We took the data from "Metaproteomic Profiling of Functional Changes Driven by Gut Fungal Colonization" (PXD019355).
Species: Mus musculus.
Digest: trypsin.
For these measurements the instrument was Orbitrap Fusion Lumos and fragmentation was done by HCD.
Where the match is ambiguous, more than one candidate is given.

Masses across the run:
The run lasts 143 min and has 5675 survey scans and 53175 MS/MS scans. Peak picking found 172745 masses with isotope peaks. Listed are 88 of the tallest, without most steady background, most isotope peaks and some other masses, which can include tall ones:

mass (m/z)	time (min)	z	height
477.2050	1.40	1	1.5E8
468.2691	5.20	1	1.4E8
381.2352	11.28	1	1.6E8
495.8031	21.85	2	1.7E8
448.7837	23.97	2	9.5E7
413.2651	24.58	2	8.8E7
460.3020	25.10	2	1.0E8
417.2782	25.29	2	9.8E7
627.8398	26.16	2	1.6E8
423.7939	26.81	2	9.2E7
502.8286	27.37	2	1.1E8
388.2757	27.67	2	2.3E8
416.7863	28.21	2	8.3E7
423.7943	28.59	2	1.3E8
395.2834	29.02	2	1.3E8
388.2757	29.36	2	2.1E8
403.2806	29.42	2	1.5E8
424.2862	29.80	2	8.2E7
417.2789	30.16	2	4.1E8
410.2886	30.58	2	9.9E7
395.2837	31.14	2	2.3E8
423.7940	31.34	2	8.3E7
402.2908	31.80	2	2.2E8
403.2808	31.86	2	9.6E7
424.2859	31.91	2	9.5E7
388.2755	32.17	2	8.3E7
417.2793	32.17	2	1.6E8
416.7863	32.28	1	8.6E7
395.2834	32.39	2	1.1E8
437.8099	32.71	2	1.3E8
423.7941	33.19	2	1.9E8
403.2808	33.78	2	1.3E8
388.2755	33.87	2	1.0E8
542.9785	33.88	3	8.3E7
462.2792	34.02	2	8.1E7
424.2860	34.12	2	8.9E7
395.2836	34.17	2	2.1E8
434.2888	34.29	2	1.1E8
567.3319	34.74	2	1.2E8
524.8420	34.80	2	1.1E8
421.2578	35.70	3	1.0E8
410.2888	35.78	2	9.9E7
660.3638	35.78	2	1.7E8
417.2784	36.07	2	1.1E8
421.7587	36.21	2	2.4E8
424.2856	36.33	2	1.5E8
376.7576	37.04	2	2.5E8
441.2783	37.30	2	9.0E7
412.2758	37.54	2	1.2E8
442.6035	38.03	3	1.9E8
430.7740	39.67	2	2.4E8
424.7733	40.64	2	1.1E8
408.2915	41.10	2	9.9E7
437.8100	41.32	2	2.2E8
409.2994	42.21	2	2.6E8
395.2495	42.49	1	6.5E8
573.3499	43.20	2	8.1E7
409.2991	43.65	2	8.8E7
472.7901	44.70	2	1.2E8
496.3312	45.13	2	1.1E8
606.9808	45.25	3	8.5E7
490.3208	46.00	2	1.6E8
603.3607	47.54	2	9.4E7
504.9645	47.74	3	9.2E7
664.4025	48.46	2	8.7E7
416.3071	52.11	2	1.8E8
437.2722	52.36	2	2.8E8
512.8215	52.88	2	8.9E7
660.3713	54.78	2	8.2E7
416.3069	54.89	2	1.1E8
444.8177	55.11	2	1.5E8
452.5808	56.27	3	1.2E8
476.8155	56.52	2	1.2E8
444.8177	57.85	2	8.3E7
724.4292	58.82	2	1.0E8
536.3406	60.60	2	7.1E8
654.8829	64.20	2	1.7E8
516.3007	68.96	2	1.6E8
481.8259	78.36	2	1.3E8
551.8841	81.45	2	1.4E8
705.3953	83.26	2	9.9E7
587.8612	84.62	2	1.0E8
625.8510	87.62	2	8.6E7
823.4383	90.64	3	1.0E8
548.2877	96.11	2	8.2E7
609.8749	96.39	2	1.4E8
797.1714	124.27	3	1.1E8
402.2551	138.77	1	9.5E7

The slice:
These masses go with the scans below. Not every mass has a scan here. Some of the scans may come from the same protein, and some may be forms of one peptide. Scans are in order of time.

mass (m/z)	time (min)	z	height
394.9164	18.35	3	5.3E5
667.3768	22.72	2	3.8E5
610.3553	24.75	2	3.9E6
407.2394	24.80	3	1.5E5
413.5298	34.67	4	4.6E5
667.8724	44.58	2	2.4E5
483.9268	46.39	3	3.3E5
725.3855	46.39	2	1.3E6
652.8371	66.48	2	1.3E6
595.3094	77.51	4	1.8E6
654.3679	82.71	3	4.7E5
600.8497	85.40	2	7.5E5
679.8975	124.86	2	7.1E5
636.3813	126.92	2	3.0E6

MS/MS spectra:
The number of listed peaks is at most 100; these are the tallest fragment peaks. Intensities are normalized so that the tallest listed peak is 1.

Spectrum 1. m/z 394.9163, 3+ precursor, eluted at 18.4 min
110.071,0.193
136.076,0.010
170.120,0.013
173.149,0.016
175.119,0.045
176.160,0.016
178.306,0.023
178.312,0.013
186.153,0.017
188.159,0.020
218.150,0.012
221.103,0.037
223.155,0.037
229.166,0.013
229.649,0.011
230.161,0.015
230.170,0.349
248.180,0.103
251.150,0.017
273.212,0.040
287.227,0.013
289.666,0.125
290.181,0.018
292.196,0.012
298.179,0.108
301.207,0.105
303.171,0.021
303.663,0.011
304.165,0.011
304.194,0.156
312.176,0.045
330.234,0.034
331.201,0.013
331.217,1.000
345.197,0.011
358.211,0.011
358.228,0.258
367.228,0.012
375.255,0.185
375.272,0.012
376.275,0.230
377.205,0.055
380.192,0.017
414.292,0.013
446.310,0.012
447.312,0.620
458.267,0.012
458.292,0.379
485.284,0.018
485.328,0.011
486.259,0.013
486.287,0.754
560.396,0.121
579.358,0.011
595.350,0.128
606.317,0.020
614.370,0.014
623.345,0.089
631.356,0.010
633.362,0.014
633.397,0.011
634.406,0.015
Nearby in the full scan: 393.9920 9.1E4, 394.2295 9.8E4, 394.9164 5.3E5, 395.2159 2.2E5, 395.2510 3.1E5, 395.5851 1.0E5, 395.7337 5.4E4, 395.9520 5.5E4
ID: [+229.1629]-AGQHIAK[+229.1629]
Probability: 99%
Source protein: Filamin-A (Flna, Q8BTM8) (or a close relative)
Peak labels:
486.287  b3
447.312  y2
458.292  a3
230.170  cleaved tag
358.228  b2
376.275  y1
110.071  imm H
595.350  a4
560.396  y3
301.207  b1
623.345  b4
312.176  b4 2+
273.212  a1
223.155  int HI-CO
330.234  a2
303.171  b4-H2O 2+
606.317  b4-NH3
251.150  int HI
303.663  b4-NH3 2+

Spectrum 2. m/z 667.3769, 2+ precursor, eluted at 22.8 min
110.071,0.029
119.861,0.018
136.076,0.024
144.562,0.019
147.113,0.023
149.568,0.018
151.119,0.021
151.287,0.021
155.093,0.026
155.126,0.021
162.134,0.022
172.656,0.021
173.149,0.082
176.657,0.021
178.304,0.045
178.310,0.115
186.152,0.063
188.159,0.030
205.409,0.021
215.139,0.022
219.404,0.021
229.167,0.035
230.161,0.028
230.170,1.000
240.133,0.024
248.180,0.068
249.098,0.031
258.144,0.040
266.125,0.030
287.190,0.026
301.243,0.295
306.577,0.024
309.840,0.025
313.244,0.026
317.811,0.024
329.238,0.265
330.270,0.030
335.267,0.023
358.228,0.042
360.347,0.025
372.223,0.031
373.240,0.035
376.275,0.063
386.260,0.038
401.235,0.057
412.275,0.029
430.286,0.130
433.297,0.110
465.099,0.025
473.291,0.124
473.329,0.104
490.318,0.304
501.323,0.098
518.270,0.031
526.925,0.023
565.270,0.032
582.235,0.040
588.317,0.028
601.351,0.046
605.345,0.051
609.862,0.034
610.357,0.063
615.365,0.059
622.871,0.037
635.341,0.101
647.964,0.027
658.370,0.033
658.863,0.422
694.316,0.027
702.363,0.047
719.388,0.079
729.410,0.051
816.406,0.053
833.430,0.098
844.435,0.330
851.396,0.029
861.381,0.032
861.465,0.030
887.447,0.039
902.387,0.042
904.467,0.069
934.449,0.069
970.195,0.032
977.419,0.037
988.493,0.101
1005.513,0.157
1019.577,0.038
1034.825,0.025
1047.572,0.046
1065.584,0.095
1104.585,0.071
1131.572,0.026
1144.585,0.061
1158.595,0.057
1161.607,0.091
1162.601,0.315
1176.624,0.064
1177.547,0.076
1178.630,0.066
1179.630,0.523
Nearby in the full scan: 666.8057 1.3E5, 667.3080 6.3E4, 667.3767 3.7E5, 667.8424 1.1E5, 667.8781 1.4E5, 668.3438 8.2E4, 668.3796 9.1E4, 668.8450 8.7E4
ID: [+229.1629]-VTANNDK[+229.1629]N
Probability: 99%
Source protein: Filamin-A (Flna, Q8BTM8)
Peak labels:
230.170  cleaved tag
658.863  p-NH3 2+
844.435  b6
490.318  y2
301.243  a1
329.238  b1
1005.513  y7
430.286  b2
473.291  y2-NH3
473.329  a3
988.493  y7-NH3
501.323  b3
833.430  y5
719.388  y4
904.467  y6
615.365  b4
816.406  y5-NH3
605.345  y3
729.410  b5
702.363  y4-NH3
601.351  b7 2+
887.447  y6-NH3
658.370  p-H2O 2+
412.275  b2-H2O
588.317  y3-NH3

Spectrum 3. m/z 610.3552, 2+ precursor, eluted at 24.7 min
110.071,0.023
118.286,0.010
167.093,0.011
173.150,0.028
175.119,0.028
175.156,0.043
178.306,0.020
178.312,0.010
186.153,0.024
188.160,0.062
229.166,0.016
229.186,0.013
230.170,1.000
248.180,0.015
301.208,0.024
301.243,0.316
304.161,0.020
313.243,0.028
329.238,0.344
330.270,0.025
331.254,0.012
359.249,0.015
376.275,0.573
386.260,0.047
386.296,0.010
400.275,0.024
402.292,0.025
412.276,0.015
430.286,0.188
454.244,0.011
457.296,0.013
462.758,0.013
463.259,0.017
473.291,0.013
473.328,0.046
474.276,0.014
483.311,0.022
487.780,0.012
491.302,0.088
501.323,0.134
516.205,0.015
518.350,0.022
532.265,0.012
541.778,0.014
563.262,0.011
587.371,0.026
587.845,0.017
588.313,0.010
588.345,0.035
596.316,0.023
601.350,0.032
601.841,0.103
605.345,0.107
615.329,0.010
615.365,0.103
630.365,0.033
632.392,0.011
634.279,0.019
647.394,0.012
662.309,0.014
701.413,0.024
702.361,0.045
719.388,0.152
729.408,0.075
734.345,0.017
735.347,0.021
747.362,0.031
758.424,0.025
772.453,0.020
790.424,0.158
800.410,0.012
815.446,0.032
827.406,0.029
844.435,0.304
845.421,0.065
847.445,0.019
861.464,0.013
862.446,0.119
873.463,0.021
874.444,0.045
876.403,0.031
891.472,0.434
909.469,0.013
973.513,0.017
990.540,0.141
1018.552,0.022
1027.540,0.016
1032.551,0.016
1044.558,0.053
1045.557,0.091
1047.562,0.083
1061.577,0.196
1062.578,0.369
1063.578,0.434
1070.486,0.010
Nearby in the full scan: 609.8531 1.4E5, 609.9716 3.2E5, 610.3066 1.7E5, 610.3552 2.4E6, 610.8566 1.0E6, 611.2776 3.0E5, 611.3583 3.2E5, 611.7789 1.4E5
Against scan 2, this peptide measures about 114.04 Da lighter. The peaks in common include scan 2's b1, b2, b3, b4, b5 and b6. Shifted by that mass: scan 2's y2 to 376.275 (y1 here), y3 to 491.302 (y2 here), y4 to 605.345 (y3 here), y5 to 719.388 (y4 here), y6 to 790.424 (y5 here).
ID: [+229.1629]-VTANNDK[+229.1629]
Probability: 99%
Source protein: Filamin-A (Flna, Q8BTM8)
Peak labels:
230.170  cleaved tag
376.275  y1
891.472  y6
329.238  b1
301.243  a1
844.435  b6
430.286  b2
790.424  y5
719.388  y4
501.323  b3
605.345  y3
601.841  p-NH3 2+
615.365  b4
491.302  y2
729.408  b5
473.328  a3
702.361  y4-NH3
874.444  y6-NH3
601.350  p-H2O 2+
827.406  b6-NH3
587.371  a4
402.292  a2
701.413  a5
483.311  b3-H2O
873.463  y6-H2O
359.249  y1-NH3
412.276  b2-H2O
474.276  y2-NH3
473.291  y2-H2O
588.313  y3-NH3
Probably co-isolated: [+229.1629]-AVTEQGHELSNEER, 3+, precursor 609.97. Ions: y1 175.119, y2 304.161, b2 400.275, b4 630.365, y5 634.279, y6 747.362, b5 758.424, b6 815.446, y7 876.403, y9 1070.486

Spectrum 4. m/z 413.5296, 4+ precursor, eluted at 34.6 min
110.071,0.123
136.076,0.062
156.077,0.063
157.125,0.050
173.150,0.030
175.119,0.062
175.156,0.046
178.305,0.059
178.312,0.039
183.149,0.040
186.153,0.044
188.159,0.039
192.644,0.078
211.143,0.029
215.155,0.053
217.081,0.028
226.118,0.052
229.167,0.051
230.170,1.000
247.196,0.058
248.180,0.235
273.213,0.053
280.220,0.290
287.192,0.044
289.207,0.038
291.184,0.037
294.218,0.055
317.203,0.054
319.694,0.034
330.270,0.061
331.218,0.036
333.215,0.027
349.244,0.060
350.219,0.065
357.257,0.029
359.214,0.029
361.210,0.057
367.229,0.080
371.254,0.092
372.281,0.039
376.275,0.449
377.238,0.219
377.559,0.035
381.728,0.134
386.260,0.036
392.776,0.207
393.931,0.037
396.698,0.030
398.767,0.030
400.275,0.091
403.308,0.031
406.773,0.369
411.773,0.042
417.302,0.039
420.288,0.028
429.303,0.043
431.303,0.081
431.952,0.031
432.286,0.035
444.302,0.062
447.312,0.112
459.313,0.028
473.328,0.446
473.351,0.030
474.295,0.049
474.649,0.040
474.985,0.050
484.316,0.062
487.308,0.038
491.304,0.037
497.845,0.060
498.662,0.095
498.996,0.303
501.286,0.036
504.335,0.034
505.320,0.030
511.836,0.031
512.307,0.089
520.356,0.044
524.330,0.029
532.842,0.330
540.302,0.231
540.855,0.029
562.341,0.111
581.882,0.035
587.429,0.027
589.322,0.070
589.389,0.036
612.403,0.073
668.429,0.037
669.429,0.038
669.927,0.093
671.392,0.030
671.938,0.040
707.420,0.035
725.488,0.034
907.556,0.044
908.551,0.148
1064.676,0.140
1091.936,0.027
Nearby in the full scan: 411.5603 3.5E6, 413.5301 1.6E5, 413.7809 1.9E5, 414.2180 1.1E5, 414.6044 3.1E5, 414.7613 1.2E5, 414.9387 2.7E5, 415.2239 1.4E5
ID: [+229.1629]-K[+229.1629]PGAPLRPK[+229.1629]
Probability: 99%
Source protein: Filamin-A (Flna, Q8BTM8)
Peak labels:
230.170  cleaved tag
376.275  y1
473.328  y2
406.773  b4 2+
532.842  y8 2+
1064.676  y8
371.254  b3 2+
612.403  y3-NH3
484.316  y7 2+
294.218  b1 2+
226.118  int PGA
411.773  y5-NH3 2+
725.488  y4-NH3
511.836  b6 2+
524.330  y8-NH3 2+
420.288  y5 2+
587.429  b1

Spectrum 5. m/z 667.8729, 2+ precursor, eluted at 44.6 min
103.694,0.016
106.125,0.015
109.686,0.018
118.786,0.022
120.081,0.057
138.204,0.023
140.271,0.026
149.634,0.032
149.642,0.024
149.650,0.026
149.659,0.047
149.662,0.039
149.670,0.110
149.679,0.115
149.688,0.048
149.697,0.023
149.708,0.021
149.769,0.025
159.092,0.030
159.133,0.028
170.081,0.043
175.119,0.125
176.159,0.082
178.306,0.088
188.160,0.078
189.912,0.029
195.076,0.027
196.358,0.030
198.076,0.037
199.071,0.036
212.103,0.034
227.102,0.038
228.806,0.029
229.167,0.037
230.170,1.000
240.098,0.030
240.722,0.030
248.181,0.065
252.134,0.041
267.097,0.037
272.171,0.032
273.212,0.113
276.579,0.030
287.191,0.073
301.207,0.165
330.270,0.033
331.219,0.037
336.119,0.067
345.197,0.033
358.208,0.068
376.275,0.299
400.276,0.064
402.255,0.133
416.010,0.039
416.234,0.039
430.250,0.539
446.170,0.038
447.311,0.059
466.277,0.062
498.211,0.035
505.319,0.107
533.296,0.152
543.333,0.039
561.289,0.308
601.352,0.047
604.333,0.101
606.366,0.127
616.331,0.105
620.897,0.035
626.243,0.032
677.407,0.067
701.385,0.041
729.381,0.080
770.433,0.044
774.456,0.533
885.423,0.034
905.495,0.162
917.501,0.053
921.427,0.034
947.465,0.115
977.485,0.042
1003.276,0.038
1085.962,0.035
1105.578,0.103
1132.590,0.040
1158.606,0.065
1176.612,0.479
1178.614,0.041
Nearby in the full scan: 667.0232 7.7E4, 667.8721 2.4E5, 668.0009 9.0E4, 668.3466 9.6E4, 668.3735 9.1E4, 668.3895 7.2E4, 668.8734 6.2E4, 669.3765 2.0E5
ID: [+229.1629]-AEMPATEK[+229.1629]
Probability: 99%
Source protein: Filamin-A (Flna, Q8BTM8)
Peak labels:
230.170  cleaved tag
430.250  b2
774.456  y5
561.289  b3
376.275  y1
301.207  b1
905.495  y6
533.296  a3
402.255  a2
606.366  y3
273.212  a1
505.319  y2
729.381  b5
677.407  y4
701.385  a5

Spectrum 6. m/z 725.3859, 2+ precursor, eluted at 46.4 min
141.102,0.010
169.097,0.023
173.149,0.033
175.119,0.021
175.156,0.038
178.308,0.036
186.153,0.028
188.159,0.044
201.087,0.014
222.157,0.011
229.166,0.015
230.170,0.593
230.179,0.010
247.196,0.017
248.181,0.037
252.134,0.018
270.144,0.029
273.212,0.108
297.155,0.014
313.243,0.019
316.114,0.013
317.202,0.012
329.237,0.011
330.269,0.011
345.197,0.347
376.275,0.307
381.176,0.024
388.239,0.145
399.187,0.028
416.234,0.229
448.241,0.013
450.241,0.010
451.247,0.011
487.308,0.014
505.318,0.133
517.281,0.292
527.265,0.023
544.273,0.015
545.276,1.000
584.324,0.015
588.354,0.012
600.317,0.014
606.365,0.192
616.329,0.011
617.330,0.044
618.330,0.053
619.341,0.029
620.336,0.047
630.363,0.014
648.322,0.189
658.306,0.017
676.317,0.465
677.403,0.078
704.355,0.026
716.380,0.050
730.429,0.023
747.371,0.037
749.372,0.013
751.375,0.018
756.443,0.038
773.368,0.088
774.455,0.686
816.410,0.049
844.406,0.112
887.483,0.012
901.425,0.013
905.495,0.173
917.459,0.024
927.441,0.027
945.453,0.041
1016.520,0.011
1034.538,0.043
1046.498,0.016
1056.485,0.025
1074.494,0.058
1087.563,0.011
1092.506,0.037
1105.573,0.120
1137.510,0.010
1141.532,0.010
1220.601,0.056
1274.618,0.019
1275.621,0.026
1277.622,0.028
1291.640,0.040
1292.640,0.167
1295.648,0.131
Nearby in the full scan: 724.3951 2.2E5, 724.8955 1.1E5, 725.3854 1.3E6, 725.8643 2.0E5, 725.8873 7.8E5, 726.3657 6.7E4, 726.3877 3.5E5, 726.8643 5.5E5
Compared with scan 5, the neutral mass is about 115.03 Da heavier. The peaks in common include that scan's y1, y2, y3, y4, y5 and y6. Moved by the same mass: that scan's b1 to 416.234 (b2 here), b2 to 545.276 (b3 here), b3 to 676.317 (b4 here), b5 to 844.406 (b6 here).
ID: [+229.1629]-DAEMPATEK[+229.1629]
Probability: 99%
Source protein: Filamin-A (Flna, Q8BTM8)
Peak labels:
545.276  b3
774.455  y5
230.170  cleaved tag
676.317  b4
345.197  b1
376.275  y1
517.281  a3
416.234  b2
606.365  y3
648.322  a4
905.495  y6
388.239  a2
505.318  y2
1105.573  y8
844.406  b6
773.368  b5
677.403  y4
1074.494  b8
716.380  p-H2O 2+
816.410  a6
1034.538  y7
945.453  b7
756.443  y5-H2O
270.144  int PAT
399.187  int PATE
927.441  b7-H2O
1056.485  b8-H2O
917.459  a7
169.097  int PA
527.265  b3-H2O
252.134  int PAT-H2O
658.306  b4-H2O
1046.498  a8
487.308  y2-H2O
201.087  int AE
887.483  y6-H2O
588.354  y3-H2O
317.202  a1
1087.563  y8-H2O
1016.520  y7-H2O
141.102  int PA-CO

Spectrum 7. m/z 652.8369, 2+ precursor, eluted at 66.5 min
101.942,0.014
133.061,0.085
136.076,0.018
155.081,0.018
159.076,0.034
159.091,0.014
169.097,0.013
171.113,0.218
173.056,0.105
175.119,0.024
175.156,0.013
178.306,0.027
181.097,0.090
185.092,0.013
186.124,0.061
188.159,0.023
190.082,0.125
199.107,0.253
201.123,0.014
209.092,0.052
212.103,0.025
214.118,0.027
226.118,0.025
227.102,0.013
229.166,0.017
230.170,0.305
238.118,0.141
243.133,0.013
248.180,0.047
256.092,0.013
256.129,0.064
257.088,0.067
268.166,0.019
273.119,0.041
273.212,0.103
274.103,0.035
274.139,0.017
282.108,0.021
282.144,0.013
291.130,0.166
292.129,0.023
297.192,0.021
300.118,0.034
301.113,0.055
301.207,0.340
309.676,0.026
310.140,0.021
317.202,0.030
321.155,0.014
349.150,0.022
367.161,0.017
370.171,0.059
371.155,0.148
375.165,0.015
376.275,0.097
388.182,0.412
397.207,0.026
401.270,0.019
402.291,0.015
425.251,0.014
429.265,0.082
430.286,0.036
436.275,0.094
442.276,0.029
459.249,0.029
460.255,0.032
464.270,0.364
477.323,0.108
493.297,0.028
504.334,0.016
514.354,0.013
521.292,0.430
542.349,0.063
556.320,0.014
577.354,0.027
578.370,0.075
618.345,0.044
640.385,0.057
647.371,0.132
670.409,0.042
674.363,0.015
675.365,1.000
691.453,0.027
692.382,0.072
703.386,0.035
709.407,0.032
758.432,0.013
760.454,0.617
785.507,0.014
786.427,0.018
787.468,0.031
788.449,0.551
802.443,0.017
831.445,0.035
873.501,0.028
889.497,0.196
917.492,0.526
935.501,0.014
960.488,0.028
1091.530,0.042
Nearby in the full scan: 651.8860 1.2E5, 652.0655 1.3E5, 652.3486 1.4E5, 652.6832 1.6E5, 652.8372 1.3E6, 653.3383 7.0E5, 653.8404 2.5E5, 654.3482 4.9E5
ID: [+229.1629]-AYGPGIEPTGN
Probability: 99%
Source protein: Filamin-A (Flna, Q8BTM8)
Peak labels:
675.365  b5
760.454  a6
788.449  b6
917.492  b7
521.292  b3
388.182  y4
464.270  b2
301.207  b1
230.170  cleaved tag
199.107  int PT
171.113  int GI
889.497  a7
291.130  y3
371.155  y4-NH3
238.118  int PTG-H2O
647.371  a5
190.082  y2
173.056  y2-NH3
273.212  a1
436.275  a2
181.097  int PT-H2O
133.061  y1
256.129  int PTG
370.171  y4-H2O
209.092  int EP-H2O
618.345  b4
273.119  y3-H2O
274.103  y3-NH3
159.076  int TG
493.297  a3
397.207  int PGIE
212.103  int GPG
268.166  int PGI
136.076  imm Y
155.081  int GP
375.165  int YGPG
243.133  int IE
227.102  int EP

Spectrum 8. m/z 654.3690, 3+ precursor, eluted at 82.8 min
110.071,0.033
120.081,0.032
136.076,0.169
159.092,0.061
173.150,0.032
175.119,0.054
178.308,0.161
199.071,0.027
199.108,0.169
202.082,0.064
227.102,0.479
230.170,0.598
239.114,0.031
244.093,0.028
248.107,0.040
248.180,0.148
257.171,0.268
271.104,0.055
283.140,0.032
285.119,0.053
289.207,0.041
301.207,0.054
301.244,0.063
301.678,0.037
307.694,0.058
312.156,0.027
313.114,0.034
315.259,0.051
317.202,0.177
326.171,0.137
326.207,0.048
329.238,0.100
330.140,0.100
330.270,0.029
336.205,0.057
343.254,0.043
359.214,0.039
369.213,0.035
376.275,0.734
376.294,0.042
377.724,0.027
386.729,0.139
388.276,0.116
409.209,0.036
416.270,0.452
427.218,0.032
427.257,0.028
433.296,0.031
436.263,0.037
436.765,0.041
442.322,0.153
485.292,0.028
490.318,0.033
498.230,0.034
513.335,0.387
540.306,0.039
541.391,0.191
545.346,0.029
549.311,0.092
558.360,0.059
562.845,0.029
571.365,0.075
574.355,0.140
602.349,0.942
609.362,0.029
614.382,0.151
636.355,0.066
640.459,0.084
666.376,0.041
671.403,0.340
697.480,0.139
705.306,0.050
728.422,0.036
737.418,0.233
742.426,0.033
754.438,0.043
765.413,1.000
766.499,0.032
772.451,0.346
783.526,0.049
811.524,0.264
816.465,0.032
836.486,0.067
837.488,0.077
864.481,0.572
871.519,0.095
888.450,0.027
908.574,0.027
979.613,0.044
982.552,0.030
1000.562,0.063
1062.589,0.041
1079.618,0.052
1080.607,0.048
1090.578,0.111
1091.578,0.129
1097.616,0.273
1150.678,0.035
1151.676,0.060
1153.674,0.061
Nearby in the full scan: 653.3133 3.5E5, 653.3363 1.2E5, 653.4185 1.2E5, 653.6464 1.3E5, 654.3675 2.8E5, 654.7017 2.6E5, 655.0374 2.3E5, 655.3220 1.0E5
ID: [+229.1629]-SVWYVPEVTGTHK[+229.1629]
Probability: 99%
Source protein: Filamin-A (Flna, Q8BTM8)
Peak labels:
765.413  b4
602.349  b3
376.275  y1
230.170  cleaved tag
864.481  b5
227.102  int PE
416.270  b2
513.335  y2
772.451  y5
671.403  y4
1097.616  y8
257.171  y2 2+
737.418  a4
317.202  b1
136.076  imm Y
199.108  int PE-CO
614.382  y3
574.355  a3
386.729  y5 2+
326.171  int VPE
1091.578  b7 13C
388.276  a2
1090.578  b7
871.519  y6
549.311  y8 2+
836.486  a5
1000.562  y7
159.092  imm W
307.694  y3 2+
336.205  y4 2+
754.438  y5-H2O
436.765  y6 2+ 13C
289.207  a1
1062.589  a7
540.306  y8-H2O 2+
436.263  y6 2+
110.071  imm H
427.218  int PEVT
239.114  int TH
982.552  y7-H2O
427.257  y6-H2O 2+
377.724  y5-H2O 2+

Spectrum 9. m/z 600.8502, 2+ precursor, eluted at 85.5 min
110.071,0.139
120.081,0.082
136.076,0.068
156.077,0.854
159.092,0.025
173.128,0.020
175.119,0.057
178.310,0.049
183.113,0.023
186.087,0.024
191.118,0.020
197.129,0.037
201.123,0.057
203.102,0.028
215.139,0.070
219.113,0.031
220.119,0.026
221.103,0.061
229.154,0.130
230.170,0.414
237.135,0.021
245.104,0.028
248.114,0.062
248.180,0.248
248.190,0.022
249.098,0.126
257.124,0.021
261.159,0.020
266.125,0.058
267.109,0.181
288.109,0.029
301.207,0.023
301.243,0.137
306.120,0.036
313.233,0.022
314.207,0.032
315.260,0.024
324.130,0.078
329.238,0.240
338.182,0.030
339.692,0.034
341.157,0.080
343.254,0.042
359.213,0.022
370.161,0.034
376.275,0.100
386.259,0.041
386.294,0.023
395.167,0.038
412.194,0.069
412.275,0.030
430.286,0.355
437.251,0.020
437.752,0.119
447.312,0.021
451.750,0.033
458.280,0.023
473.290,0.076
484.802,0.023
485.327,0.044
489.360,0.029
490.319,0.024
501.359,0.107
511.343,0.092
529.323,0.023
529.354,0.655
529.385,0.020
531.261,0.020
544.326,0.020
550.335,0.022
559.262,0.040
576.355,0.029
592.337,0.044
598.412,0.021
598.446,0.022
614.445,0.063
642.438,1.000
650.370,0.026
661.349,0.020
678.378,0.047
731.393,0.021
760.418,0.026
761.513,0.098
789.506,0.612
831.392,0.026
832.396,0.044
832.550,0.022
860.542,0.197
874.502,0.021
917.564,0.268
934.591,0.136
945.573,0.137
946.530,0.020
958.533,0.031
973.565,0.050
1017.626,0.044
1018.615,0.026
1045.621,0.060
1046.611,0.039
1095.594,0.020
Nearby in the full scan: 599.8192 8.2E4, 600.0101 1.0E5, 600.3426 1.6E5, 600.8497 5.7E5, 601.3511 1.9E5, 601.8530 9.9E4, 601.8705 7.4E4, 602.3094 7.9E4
ID: [+229.1629]-VTVLFAGQH
Probability: 99%
Source protein: Filamin-A (Flna, Q8BTM8)
Peak labels:
642.438  b4
156.077  y1
529.354  b3
789.506  b5
230.170  cleaved tag
430.286  b2
917.564  b7
329.238  b1
860.542  b6
267.109  y2-NH3
110.071  imm H
301.243  a1
501.359  a3
761.513  a5
511.343  b3-H2O
120.081  imm F
341.157  y3
324.130  y3-NH3
412.194  y4
614.445  a4
1045.621  b8
266.125  y2-H2O
201.123  int TV
592.337  p-NH3 2+
1017.626  a8
559.262  y5
395.167  y4-NH3
314.207  int TVL
219.113  int FA
412.275  b2-H2O
186.087  int GQ
183.113  int TV-H2O
832.550  a6
257.124  int AGQ
261.159  int LF
191.118  int FA-CO
173.128  int TV-CO

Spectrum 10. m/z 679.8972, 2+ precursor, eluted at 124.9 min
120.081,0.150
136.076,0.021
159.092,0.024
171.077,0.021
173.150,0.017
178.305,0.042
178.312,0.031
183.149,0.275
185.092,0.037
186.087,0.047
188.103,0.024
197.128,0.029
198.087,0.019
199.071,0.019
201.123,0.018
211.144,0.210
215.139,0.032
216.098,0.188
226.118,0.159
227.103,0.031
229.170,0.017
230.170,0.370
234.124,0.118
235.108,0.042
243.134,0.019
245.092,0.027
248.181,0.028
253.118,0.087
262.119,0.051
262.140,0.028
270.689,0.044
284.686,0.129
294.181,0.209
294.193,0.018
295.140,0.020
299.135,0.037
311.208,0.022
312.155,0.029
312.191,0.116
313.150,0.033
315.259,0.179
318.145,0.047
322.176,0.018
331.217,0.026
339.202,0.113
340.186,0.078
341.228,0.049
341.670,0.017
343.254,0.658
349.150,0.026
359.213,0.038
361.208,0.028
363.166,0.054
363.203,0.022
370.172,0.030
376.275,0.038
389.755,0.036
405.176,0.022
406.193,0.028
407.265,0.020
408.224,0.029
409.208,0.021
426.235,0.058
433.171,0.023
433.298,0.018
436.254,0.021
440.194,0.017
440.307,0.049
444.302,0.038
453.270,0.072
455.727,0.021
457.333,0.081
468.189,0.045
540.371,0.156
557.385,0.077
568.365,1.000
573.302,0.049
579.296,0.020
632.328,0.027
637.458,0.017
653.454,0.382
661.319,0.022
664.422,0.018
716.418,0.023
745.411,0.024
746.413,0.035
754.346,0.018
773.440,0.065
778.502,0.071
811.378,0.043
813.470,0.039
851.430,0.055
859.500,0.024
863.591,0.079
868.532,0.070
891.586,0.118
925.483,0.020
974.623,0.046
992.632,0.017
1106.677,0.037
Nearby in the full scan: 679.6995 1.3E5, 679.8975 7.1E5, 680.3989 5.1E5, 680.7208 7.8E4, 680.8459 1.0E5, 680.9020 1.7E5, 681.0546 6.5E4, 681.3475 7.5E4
ID: [+229.1629]-LPQLPITNFS
Probability: 99%
Source protein: Filamin-A (Flna, Q8BTM8)
Peak labels:
568.365  b3
343.254  b1
230.170  cleaved tag
294.181  int PIT-H2O
315.259  a1
540.371  a3
120.081  imm F
891.586  b6
312.191  int PIT
339.202  int PQL
253.118  y2
863.591  a6
778.502  b5
426.235  int PITN
363.166  int TNF
440.307  b2
573.302  int PITNF
974.623  b7-H2O
235.108  y2-H2O
1106.677  b8
349.150  y3-H2O
661.319  y6-NH3
436.254  int PQLP
664.422  b4-NH3
992.632  b7

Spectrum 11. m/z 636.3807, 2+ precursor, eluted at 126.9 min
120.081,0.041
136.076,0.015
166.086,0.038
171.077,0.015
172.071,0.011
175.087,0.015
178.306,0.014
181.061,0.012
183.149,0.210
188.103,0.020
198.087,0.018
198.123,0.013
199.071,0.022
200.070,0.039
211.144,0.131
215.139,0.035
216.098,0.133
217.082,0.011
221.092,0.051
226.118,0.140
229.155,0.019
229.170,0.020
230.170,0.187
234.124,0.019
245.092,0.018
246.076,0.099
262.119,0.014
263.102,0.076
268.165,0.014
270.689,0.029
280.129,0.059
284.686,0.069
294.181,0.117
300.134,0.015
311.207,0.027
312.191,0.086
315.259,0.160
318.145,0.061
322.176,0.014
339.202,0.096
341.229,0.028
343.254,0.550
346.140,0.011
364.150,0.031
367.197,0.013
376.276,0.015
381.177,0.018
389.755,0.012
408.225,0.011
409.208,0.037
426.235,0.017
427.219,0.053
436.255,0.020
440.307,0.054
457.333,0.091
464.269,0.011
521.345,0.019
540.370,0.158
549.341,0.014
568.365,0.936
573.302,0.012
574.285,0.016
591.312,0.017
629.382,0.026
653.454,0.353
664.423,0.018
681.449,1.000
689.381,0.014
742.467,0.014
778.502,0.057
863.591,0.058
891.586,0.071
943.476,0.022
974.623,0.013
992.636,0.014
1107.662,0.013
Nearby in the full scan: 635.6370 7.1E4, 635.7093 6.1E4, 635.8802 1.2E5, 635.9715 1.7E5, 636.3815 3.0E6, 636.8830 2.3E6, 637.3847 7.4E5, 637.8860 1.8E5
Compared with scan 10, this peptide measures about 87.03 Da lighter. The peaks in common include that scan's b1, b2, b3, b5, b6 and b7. Moved by the same mass: that scan's y2 to 166.086 (y1 here).
ID: [+229.1629]-LPQLPITNF
Probability: 99%
Source protein: Filamin-A (Flna, Q8BTM8)
Peak labels:
681.449  b4
568.365  b3
343.254  b1
653.454  a4
183.149  int LP-CO
230.170  cleaved tag
315.259  a1
540.370  a3
226.118  int PQ
216.098  int TN
211.144  int LP
294.181  int PIT-H2O
339.202  int PQL
312.191  int PIT
263.102  y2-NH3
891.586  b6
280.129  y2
863.591  a6
778.502  b5
440.307  b2
120.081  imm F
166.086  y1
215.139  int IT
364.150  y3-NH3
188.103  int TN-CO
436.255  int PQLP
381.177  y3
664.423  b4-NH3
198.087  int TN-H2O
426.235  int PITN
591.312  y5
574.285  y5-NH3
549.341  int PQLPI
262.119  y2-H2O
992.636  b7
974.623  b7-H2O
198.123  int PQ-CO
573.302  y5-H2O

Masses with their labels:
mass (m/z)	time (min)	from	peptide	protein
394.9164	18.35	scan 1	[+229.1629]-AGQHIAK[+229.1629]	Flna (or a close relative)
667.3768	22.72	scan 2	[+229.1629]-VTANNDK[+229.1629]N	Flna
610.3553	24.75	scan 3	[+229.1629]-VTANNDK[+229.1629]	Flna
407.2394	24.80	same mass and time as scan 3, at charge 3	[+229.1629]-VTANNDK[+229.1629]	Flna
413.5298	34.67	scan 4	[+229.1629]-K[+229.1629]PGAPLRPK[+229.1629]	Flna
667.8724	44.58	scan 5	[+229.1629]-AEMPATEK[+229.1629]	Flna
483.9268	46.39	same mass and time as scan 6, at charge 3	[+229.1629]-DAEMPATEK[+229.1629]	Flna
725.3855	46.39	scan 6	[+229.1629]-DAEMPATEK[+229.1629]	Flna
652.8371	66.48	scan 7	[+229.1629]-AYGPGIEPTGN	Flna
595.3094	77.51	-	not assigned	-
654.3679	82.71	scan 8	[+229.1629]-SVWYVPEVTGTHK[+229.1629]	Flna
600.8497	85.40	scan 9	[+229.1629]-VTVLFAGQH	Flna
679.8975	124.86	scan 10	[+229.1629]-LPQLPITNFS	Flna
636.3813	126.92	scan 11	[+229.1629]-LPQLPITNF	Flna

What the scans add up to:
- Scans 1, 2, 3, 4, 5, 6, 7, 8, 9, 10 and 11: 11 peptides of Filamin-A (Flna, Q8BTM8). These scans cover residues 25-33, 180-189, 270-278, 286-296, 332-339 and 343-367 of its 2647 residues. 1 of the peptides could also come from a close relative.